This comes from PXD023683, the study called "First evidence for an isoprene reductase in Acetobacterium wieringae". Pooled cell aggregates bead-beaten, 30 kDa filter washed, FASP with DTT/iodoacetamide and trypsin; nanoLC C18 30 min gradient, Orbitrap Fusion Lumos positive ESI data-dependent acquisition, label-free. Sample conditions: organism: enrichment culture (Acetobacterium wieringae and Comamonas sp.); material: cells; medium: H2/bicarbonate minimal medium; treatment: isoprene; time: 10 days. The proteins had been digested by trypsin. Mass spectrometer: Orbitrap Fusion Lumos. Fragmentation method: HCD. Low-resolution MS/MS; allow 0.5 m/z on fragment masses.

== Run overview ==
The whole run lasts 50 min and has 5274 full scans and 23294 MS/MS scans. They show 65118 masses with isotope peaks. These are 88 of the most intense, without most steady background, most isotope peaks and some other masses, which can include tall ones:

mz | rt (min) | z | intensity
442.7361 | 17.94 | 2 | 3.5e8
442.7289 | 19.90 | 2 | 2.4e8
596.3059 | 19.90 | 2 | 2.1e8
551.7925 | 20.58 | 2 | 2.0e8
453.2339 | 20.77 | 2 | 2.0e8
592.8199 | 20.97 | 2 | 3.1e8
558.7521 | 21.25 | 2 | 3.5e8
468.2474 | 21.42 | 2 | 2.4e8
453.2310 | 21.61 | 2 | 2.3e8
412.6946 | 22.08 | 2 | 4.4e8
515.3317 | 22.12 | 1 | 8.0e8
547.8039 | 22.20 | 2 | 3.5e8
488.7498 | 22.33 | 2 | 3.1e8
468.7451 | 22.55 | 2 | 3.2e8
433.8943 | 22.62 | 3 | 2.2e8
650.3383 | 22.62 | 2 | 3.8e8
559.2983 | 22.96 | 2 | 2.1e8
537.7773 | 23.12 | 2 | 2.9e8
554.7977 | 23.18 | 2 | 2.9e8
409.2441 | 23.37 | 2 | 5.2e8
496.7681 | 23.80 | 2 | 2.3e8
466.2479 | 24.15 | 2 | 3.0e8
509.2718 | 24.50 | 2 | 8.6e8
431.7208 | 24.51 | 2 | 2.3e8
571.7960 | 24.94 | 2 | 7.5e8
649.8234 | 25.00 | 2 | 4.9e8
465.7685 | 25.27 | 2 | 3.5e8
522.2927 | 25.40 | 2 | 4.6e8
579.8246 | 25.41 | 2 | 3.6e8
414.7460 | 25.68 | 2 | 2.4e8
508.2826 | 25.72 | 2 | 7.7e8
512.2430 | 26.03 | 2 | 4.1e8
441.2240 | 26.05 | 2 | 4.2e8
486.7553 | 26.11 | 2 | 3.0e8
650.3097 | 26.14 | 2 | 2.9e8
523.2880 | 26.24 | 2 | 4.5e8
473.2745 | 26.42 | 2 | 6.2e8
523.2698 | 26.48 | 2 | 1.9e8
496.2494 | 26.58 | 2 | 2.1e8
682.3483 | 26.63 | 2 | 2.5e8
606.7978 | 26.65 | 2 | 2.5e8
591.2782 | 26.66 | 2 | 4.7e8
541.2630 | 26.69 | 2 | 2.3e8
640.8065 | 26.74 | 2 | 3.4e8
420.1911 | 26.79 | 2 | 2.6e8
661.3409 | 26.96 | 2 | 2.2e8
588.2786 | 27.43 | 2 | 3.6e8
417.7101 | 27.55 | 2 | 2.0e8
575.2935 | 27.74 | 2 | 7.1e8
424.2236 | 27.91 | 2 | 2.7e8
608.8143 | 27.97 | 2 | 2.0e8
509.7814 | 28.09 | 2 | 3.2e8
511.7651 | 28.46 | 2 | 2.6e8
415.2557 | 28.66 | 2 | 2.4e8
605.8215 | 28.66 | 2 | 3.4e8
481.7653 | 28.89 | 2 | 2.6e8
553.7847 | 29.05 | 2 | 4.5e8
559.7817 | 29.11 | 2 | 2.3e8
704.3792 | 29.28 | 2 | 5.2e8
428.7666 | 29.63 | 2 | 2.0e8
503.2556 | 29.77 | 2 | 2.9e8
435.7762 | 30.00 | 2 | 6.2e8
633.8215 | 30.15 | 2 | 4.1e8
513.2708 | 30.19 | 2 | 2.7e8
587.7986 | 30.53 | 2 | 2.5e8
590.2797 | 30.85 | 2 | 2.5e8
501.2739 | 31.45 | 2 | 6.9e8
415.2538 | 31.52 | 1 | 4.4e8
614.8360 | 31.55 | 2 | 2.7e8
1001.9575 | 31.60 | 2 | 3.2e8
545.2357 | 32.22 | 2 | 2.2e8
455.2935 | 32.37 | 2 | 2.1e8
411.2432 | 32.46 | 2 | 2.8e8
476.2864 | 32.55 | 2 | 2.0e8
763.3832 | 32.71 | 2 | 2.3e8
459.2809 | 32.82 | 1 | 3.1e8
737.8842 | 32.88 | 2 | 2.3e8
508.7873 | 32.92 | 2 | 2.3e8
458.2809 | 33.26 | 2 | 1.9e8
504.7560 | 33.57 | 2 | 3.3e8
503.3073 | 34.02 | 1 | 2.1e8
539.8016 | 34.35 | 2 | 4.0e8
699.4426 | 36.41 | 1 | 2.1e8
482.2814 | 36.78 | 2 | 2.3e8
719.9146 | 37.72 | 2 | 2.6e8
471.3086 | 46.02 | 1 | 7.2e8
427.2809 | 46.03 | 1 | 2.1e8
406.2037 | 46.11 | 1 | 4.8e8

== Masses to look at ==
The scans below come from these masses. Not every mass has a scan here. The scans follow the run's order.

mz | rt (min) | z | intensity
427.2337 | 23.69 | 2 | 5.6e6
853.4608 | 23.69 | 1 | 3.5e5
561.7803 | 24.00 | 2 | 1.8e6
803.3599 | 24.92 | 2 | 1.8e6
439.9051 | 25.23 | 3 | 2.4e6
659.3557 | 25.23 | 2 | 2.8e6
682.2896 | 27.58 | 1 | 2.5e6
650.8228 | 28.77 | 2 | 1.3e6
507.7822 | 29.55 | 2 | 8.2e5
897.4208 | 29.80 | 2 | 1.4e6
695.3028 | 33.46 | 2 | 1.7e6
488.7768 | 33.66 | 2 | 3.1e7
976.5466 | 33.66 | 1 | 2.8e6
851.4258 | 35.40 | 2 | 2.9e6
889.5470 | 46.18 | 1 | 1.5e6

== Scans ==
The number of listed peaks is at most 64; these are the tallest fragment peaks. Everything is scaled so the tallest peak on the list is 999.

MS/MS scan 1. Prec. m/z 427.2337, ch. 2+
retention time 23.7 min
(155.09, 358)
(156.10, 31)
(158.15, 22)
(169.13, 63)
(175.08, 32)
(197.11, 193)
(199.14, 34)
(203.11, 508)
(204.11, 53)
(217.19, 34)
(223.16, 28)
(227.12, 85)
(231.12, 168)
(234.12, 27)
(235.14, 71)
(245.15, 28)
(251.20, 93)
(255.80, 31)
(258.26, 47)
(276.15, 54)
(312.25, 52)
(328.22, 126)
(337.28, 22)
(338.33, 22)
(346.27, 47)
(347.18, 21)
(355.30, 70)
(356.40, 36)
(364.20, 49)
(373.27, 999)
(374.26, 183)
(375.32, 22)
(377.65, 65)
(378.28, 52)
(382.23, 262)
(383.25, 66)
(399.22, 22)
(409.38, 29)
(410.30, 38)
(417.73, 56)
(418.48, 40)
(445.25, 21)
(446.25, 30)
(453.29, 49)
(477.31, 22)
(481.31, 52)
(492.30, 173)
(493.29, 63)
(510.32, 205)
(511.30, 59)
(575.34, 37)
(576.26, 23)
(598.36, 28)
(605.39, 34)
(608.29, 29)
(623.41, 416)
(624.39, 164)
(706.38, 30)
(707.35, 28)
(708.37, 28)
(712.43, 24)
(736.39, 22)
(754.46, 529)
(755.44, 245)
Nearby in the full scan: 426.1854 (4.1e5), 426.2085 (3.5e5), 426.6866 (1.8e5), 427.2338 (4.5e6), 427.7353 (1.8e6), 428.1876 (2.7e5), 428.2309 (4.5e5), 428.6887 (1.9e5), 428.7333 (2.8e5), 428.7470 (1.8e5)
Best hit: VMLHPEK
Chance of being right: 0.99
Identified fragments: y2 at 276.15, y3 at 373.27, y4 at 510.32, y5 at 623.41, y6 at 754.46, b2 at 231.12, b4 at 481.31, y4-H2O at 492.30, y5-H2O at 605.39, y6-H2O at 736.39, a2 at 203.11, y3 iso1 at 374.26, y4 iso1 at 511.30, y5 iso1 at 624.39, y6 iso1 at 755.44

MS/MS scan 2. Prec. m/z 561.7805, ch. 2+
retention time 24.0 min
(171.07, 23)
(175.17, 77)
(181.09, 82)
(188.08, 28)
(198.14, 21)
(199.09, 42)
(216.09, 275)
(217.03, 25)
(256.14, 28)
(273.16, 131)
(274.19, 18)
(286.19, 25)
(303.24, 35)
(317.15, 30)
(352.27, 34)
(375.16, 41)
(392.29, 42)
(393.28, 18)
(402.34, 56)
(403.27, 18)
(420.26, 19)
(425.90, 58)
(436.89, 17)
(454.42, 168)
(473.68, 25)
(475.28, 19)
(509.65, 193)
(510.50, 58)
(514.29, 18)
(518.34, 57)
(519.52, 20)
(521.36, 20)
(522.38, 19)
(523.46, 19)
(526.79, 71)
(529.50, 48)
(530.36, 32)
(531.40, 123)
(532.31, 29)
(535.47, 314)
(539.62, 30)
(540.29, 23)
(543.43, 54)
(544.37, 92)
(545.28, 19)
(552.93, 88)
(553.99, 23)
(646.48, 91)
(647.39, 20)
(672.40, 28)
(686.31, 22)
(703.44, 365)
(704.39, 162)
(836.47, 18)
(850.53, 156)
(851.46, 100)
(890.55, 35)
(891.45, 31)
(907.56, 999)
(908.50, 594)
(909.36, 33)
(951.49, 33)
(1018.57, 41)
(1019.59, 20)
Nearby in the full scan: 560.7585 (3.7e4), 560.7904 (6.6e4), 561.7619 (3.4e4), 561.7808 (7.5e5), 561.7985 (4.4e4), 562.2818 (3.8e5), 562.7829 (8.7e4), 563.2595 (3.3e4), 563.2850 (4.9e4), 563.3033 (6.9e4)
Best hit: SQGFGDEVKR
Chance of being right: 0.99
Identified fragments: y1 at 175.17, y2 at 303.24, y3 at 402.34, y4 at 531.40, y5 at 646.48, y6 at 703.44, y6++ at 352.27, y7 at 850.53, y7++ at 425.90, y8 at 907.56, y8++ at 454.42, y9++ at 518.34, b2 at 216.09, b3 at 273.16, b4 at 420.26, y2-NH3 at 286.19, y8-NH3 at 890.55, y9-NH3 at 1018.57, b2-H2O at 198.14, b2-NH3 at 199.09, b3-NH3 at 256.14, a2 at 188.08, a4 at 392.29, prec-H2O++ at 552.93, y4 iso1 at 532.31, y5 iso1 at 647.39, y6 iso1 at 704.39, y7 iso1 at 851.46, y8 iso1 at 908.50, y9-NH3 iso1 at 1019.59

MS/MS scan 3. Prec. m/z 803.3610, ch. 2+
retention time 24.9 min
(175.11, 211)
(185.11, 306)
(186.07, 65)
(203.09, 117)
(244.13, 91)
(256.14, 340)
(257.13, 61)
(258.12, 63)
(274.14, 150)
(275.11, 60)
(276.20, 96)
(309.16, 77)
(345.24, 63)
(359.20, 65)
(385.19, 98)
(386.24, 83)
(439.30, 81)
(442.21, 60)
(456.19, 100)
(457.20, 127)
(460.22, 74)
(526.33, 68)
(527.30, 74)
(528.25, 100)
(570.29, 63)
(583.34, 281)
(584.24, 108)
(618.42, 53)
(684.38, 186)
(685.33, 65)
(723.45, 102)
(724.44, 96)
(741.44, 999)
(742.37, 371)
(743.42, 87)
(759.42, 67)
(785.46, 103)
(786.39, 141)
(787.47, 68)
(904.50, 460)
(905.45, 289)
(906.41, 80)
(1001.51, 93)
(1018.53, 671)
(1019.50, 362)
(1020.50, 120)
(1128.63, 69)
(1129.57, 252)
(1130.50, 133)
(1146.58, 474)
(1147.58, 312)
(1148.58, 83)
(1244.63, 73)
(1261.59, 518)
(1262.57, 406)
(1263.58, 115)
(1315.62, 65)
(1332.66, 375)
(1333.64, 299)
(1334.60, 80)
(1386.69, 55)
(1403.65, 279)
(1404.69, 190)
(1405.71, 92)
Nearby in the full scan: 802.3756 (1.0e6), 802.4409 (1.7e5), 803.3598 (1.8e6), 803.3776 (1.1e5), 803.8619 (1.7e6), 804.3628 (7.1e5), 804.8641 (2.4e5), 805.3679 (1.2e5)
Best hit: TTAADQNYGTGSYTR
Chance of being right: 0.99
Identified fragments: y2 at 276.20, y3 at 439.30, y4 at 526.33, y5 at 583.34, y6 at 684.38, y7 at 741.44, y8 at 904.50, y9 at 1018.53, y10 at 1146.58, y11 at 1261.59, y12 at 1332.66, y13 at 1403.65, b2 at 203.09, b3 at 274.14, b4 at 345.24, b5 at 460.22, y2-H2O at 258.12, y7-H2O at 723.45, y9-NH3 at 1001.51, y10-H2O at 1128.63, y10-NH3 at 1129.57, y11-NH3 at 1244.63, y12-NH3 at 1315.62, y13-NH3 at 1386.69, b2-H2O at 185.11, b3-H2O at 256.14, b5-H2O at 442.21, b6-H2O at 570.29, y1 or a2 at 175.11, y5 iso1 at 584.24, y7 iso1 at 742.37, y9 iso1 at 1019.50, y10-NH3 iso1 at 1130.50, y10 iso1 at 1147.58, y11 iso1 at 1262.57, y12 iso1 at 1333.64, y13 iso1 at 1404.69

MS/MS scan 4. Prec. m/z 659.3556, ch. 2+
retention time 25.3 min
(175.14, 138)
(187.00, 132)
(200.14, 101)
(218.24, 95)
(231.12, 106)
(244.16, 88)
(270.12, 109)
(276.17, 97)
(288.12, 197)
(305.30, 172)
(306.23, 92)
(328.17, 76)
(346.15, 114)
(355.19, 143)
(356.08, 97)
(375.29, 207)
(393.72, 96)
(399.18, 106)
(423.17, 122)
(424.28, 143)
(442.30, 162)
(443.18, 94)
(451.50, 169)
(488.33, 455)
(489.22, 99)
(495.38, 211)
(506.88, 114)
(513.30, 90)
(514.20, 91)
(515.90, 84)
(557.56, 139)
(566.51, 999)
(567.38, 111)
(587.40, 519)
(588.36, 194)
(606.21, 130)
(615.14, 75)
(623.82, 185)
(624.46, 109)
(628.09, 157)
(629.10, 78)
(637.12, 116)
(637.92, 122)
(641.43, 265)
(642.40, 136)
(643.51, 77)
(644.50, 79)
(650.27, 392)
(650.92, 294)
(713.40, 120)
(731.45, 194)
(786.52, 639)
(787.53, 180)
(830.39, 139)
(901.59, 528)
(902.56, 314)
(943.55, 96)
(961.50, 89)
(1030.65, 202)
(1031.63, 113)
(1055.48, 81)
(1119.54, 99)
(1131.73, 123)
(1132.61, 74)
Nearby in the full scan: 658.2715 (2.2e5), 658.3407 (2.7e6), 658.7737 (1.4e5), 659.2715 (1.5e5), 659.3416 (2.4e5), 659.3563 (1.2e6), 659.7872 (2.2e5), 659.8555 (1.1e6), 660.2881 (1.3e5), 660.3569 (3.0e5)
Best hit: ADTEDKAVIVTR
Chance of being right: 0.99
Identified fragments: y1 at 175.14, y2 at 276.17, y3 at 375.29, y4 at 488.33, y5 at 587.40, y7 at 786.52, y8 at 901.59, y8++ at 451.50, y9 at 1030.65, y9++ at 515.90, y10 at 1131.73, y10++ at 566.51, y11++ at 623.82, b2 at 187.00, b3 at 288.12, b7 at 731.45, b8 at 830.39, b9 at 943.55, y6-NH3 at 641.43, b3-H2O at 270.12, b4-H2O at 399.18, b5-H2O at 514.20, b7-H2O at 713.40, prec-H2O++ at 650.27, y4 iso1 at 489.22, y5 iso1 at 588.36, y6-NH3 iso1 at 642.40, y7 iso1 at 787.53, y8 iso1 at 902.56, y9 iso1 at 1031.63, y10 iso1 at 1132.61

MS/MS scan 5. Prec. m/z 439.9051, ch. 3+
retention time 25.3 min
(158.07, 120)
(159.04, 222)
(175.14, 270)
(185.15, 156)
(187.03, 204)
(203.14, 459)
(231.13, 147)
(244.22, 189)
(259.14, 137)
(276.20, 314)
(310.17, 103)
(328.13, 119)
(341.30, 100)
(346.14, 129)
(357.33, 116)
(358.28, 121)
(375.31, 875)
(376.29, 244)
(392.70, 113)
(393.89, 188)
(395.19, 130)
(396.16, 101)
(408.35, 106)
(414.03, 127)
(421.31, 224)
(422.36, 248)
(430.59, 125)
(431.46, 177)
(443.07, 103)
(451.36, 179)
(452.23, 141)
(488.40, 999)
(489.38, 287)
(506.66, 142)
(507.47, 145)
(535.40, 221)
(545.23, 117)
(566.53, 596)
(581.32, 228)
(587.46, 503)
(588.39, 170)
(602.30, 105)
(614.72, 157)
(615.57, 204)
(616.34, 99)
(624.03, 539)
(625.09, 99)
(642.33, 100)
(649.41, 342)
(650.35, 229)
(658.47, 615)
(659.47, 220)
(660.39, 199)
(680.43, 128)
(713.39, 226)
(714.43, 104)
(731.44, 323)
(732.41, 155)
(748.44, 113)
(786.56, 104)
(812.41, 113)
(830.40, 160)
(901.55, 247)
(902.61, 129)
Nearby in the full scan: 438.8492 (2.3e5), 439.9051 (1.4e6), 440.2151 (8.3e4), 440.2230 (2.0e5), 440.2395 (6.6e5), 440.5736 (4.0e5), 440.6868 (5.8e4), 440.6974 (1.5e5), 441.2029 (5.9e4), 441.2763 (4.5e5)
The same neutral mass as scan 4, in a different charge state and at about the same time. Shared peaks include that scan's y3, y4, y5, y7, y8, y8++, y10++ and y11++.
Best hit: ADTEDKAVIVTR
Chance of being right: 0.99
Identified fragments: y1 at 175.14, y2 at 276.20, y3 at 375.31, y4 at 488.40, y5 at 587.46, y6 at 658.47, y7 at 786.56, y7++ at 393.89, y8 at 901.55, y8++ at 451.36, y10++ at 566.53, y11++ at 624.03, b2 at 187.03, b7 at 731.44, b8 at 830.40, y2-NH3 at 259.14, y3-NH3 at 358.28, b6-H2O at 642.33, b7-H2O at 713.39, b8-H2O at 812.41, y3-H2O or b7-H2O++ at 357.33, y3 iso1 at 376.29, y4 iso1 at 489.38, y5 iso1 at 588.39, y6 iso1 at 659.47, b7-H2O iso1 at 714.43, b7 iso1 at 732.41, y8 iso1 at 902.61

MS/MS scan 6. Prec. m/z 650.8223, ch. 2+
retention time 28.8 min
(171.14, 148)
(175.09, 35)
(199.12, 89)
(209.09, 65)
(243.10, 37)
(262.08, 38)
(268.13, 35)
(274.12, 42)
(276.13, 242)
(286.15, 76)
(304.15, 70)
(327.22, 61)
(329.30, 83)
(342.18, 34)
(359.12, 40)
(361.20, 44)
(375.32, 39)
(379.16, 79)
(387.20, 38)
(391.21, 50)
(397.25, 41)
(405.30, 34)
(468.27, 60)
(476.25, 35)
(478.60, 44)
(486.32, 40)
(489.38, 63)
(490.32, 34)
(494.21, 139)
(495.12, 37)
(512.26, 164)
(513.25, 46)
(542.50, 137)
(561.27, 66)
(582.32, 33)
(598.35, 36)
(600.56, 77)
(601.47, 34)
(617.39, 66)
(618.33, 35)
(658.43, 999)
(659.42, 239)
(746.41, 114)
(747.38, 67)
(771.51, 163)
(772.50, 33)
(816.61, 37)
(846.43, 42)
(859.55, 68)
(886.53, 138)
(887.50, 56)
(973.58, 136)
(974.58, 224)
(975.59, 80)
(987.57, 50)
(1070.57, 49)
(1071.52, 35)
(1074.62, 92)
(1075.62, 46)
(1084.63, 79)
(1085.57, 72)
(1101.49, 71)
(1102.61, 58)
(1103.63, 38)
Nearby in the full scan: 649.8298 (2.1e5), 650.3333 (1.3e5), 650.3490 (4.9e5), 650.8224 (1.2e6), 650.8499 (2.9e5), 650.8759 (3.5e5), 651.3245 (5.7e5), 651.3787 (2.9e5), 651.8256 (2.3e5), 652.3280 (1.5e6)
Best hit: EPSTDIPAVDTR
Chance of being right: 0.99
Identified fragments: y1 at 175.09, y2 at 276.13, y3 at 391.21, y4 at 490.32, y5 at 561.27, y6 at 658.43, y7 at 771.51, y8 at 886.53, y9 at 987.57, y9++ at 494.21, y10 at 1074.62, b2-H2O at 209.09, b4-H2O at 397.25, b5-H2O at 512.26, a2 at 199.12, a3 at 286.15, a4 at 387.20, y6 iso1 at 659.42, y7 iso1 at 772.50, y8 iso1 at 887.50, y10 iso1 at 1075.62

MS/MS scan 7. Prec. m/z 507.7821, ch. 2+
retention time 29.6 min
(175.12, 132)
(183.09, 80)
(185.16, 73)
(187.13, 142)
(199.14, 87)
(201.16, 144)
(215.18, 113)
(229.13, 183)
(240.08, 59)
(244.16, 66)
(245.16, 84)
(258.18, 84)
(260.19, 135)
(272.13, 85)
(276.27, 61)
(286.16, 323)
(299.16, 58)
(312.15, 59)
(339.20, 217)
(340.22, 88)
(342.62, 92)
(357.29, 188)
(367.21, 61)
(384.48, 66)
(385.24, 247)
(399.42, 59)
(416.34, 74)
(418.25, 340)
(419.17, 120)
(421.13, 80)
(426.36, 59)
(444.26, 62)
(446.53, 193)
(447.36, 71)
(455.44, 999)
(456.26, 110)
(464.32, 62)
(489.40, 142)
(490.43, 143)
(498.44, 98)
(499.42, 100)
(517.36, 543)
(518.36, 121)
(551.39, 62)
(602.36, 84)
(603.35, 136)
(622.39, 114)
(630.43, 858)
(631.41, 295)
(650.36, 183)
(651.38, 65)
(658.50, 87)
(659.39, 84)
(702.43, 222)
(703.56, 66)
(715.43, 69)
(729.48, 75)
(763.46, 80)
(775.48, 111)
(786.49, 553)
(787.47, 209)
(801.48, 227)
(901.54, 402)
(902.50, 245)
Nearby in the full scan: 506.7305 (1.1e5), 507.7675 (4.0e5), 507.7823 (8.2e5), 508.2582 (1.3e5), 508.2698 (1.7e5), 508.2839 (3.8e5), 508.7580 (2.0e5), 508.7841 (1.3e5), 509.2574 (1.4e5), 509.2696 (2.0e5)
Best hit: IDGVIVGADR
Chance of being right: 0.98
Identified fragments: y1 at 175.12, y4 at 418.25, y5 at 517.36, y6 at 630.43, y7 at 729.48, y8 at 786.49, y9 at 901.54, b2 at 229.13, b3 at 286.16, b4 at 385.24, y2-H2O at 272.13, b4-H2O at 367.21, a2 at 201.16, a3 at 258.18, a4 at 357.29, y4 iso1 at 419.17, y5 iso1 at 518.36, y6 iso1 at 631.41, y8 iso1 at 787.47, y9 iso1 at 902.50

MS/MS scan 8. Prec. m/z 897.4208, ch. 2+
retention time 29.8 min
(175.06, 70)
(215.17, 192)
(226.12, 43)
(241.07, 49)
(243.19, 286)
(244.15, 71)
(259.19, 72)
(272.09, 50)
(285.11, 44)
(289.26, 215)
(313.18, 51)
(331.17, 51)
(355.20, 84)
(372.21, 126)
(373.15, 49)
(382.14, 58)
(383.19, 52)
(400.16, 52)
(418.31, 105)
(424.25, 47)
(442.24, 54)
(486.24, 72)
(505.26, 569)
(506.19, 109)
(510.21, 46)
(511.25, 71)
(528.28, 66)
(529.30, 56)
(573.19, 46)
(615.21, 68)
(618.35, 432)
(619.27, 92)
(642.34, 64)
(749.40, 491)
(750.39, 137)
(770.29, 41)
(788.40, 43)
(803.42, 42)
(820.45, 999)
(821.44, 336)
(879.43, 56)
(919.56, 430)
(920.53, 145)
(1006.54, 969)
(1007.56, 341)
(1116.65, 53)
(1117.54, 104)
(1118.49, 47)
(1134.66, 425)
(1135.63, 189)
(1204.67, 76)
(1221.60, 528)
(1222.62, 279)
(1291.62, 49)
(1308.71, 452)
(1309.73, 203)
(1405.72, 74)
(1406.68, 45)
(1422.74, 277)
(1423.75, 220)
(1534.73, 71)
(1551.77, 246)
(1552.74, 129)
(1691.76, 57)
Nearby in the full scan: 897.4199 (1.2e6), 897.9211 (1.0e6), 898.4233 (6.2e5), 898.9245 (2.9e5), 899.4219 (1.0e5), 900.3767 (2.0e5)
Best hit: IEENSSQSVAMLSENR
Chance of being right: 0.99
Identified fragments: y1 at 175.06, y2 at 289.26, y3 at 418.31, y4 at 505.26, y5 at 618.35, y6 at 749.40, y7 at 820.45, y8 at 919.56, y9 at 1006.54, y10 at 1134.66, y11 at 1221.60, y12 at 1308.71, y13 at 1422.74, y14 at 1551.77, b2 at 243.19, b3 at 372.21, b4 at 486.24, b5 at 573.19, b7 at 788.40, y2-NH3 at 272.09, y3-H2O at 400.16, y7-NH3 at 803.42, y10-H2O at 1116.65, y10-NH3 at 1117.54, y11-NH3 at 1204.67, y12-NH3 at 1291.62, y13-NH3 at 1405.72, y14-NH3 at 1534.73, b2-NH3 at 226.12, b3-NH3 at 355.20, b6-H2O at 642.34, b7-H2O at 770.29, a2 at 215.17, y4 iso1 at 506.19, y5 iso1 at 619.27, y6 iso1 at 750.39, y7 iso1 at 821.44, y8 iso1 at 920.53, y9 iso1 at 1007.56, y10-NH3 iso1 at 1118.49, y10 iso1 at 1135.63, y11 iso1 at 1222.62, y12 iso1 at 1309.73, y13-NH3 iso1 at 1406.68, y13 iso1 at 1423.75, y14 iso1 at 1552.74

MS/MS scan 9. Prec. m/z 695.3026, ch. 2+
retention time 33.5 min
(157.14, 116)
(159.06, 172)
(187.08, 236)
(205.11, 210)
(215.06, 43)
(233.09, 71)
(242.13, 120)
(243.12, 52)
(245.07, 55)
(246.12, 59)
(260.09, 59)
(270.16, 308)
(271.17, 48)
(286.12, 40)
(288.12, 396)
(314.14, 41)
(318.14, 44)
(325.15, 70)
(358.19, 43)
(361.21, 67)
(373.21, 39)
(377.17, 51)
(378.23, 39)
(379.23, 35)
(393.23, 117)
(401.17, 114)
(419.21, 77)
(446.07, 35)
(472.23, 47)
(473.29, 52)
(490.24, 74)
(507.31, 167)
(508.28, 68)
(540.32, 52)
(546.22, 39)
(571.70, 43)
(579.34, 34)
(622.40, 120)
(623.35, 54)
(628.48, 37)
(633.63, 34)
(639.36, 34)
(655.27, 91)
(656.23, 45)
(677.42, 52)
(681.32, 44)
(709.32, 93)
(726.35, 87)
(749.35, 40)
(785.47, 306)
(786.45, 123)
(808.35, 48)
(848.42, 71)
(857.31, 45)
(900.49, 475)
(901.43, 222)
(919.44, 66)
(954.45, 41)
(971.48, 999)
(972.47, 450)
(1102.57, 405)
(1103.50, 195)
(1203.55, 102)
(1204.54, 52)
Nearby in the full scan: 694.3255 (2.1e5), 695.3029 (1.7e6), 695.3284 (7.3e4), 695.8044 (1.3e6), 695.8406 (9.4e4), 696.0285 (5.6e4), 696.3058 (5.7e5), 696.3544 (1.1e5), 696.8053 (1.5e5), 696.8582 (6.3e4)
Best hit: DATMADYDNFVK
Chance of being right: 0.99
Identified fragments: y2 at 246.12, y3 at 393.23, y4 at 507.31, y5 at 622.40, y6 at 785.47, y7 at 900.49, y8 at 971.48, y9 at 1102.57, y10 at 1203.55, b2 at 187.08, b3 at 288.12, b4 at 419.21, b5 at 490.24, y8-NH3 at 954.45, b3-H2O at 270.16, b4-H2O at 401.17, b5-H2O at 472.23, a2 at 159.06, a3 at 260.09, y4 iso1 at 508.28, y5 iso1 at 623.35, y6 iso1 at 786.45, y7 iso1 at 901.43, y8 iso1 at 972.47, y9 iso1 at 1103.50, y10 iso1 at 1204.54

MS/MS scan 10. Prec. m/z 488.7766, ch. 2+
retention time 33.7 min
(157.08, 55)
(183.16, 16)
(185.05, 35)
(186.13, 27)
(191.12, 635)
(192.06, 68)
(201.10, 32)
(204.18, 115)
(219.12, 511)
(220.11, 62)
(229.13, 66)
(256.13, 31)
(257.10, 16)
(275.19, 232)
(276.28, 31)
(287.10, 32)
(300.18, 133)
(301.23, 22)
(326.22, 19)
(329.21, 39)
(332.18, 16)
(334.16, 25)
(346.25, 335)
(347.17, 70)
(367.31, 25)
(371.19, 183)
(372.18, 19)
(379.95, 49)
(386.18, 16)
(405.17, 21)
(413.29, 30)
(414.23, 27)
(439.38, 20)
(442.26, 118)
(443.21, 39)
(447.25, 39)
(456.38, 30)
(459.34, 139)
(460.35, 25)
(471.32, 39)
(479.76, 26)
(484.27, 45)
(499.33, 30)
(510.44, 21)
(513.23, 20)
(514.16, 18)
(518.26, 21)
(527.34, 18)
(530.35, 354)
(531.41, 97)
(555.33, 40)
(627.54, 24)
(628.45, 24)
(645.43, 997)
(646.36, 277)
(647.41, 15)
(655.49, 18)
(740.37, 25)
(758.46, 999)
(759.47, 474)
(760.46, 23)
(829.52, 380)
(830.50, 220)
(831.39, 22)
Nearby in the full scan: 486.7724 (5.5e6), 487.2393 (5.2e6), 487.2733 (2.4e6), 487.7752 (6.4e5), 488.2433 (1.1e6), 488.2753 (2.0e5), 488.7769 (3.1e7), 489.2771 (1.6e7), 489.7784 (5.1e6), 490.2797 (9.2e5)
Best hit: FAIDAIAAGK
Chance of being right: 0.99
Identified fragments: y2 at 204.18, y3 at 275.19, y4 at 346.25, y5 at 459.34, y6 at 530.35, y7 at 645.43, y8 at 758.46, y9 at 829.52, b2 at 219.12, b3 at 332.18, b4 at 447.25, b5 at 518.26, b9 at 830.50, y4-NH3 at 329.21, y5-NH3 at 442.26, y7-NH3 at 628.45, y8-H2O at 740.37, b2-H2O at 201.10, a2 at 191.12, y5-NH3 iso1 at 443.21, y5 iso1 at 460.35, y6 iso1 at 531.41, y7 iso1 at 646.36, y8 iso1 at 759.47, b9 iso1 at 831.39

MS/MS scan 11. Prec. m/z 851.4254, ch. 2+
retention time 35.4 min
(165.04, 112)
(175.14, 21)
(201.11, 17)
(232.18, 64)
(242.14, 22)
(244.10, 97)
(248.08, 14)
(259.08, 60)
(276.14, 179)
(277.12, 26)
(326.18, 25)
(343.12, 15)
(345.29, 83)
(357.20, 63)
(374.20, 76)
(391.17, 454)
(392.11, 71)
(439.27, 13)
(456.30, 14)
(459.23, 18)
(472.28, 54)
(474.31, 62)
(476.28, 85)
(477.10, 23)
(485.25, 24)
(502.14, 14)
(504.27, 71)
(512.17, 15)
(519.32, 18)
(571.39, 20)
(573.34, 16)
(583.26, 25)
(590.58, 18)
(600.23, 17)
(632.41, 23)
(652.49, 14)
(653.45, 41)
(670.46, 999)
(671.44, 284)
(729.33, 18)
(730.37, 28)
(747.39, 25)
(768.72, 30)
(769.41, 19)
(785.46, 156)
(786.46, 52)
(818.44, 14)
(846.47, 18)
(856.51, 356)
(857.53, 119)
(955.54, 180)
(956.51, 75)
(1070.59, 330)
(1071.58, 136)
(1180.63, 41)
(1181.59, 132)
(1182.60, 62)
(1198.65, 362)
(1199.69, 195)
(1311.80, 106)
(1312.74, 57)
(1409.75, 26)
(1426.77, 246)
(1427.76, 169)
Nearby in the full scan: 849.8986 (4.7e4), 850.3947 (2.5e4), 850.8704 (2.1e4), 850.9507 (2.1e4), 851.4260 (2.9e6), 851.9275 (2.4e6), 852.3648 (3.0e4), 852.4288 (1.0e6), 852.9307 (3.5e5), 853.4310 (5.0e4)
Best hit: FQDIQDVADPVELGR
Chance of being right: 0.99
Identified fragments: y1 at 175.14, y2 at 232.18, y3 at 345.29, y4 at 474.31, y5 at 573.34, y6 at 670.46, y7 at 785.46, y8 at 856.51, y9 at 955.54, y10 at 1070.59, y11 at 1198.65, y12 at 1311.80, y13 at 1426.77, b2 at 276.14, b3 at 391.17, b4 at 504.27, b5 at 632.41, b6 at 747.39, b7 at 846.47, y6-NH3 at 653.45, y11-H2O at 1180.63, y11-NH3 at 1181.59, y13-NH3 at 1409.75, b2-NH3 at 259.08, b3-NH3 at 374.20, b6-H2O at 729.33, b6-NH3 at 730.37, a4 at 476.28, b3 iso1 at 392.11, y6 iso1 at 671.44, y7 iso1 at 786.46, y8 iso1 at 857.53, y9 iso1 at 956.51, y10 iso1 at 1071.58, y11-NH3 iso1 at 1182.60, y11 iso1 at 1199.69, y12 iso1 at 1312.74, y13 iso1 at 1427.76

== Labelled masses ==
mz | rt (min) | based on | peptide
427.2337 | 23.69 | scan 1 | VMLHPEK
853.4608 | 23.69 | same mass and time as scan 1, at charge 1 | VMLHPEK
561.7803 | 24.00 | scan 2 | SQGFGDEVKR
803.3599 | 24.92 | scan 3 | TTAADQNYGTGSYTR
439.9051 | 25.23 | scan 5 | ADTEDKAVIVTR
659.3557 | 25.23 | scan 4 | ADTEDKAVIVTR
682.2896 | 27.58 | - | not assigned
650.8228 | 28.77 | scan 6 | EPSTDIPAVDTR
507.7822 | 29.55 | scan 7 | IDGVIVGADR
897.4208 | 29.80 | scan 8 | IEENSSQSVAMLSENR
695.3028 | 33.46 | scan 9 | DATMADYDNFVK
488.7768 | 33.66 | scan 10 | FAIDAIAAGK
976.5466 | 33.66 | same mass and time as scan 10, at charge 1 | FAIDAIAAGK
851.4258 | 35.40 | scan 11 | FQDIQDVADPVELGR
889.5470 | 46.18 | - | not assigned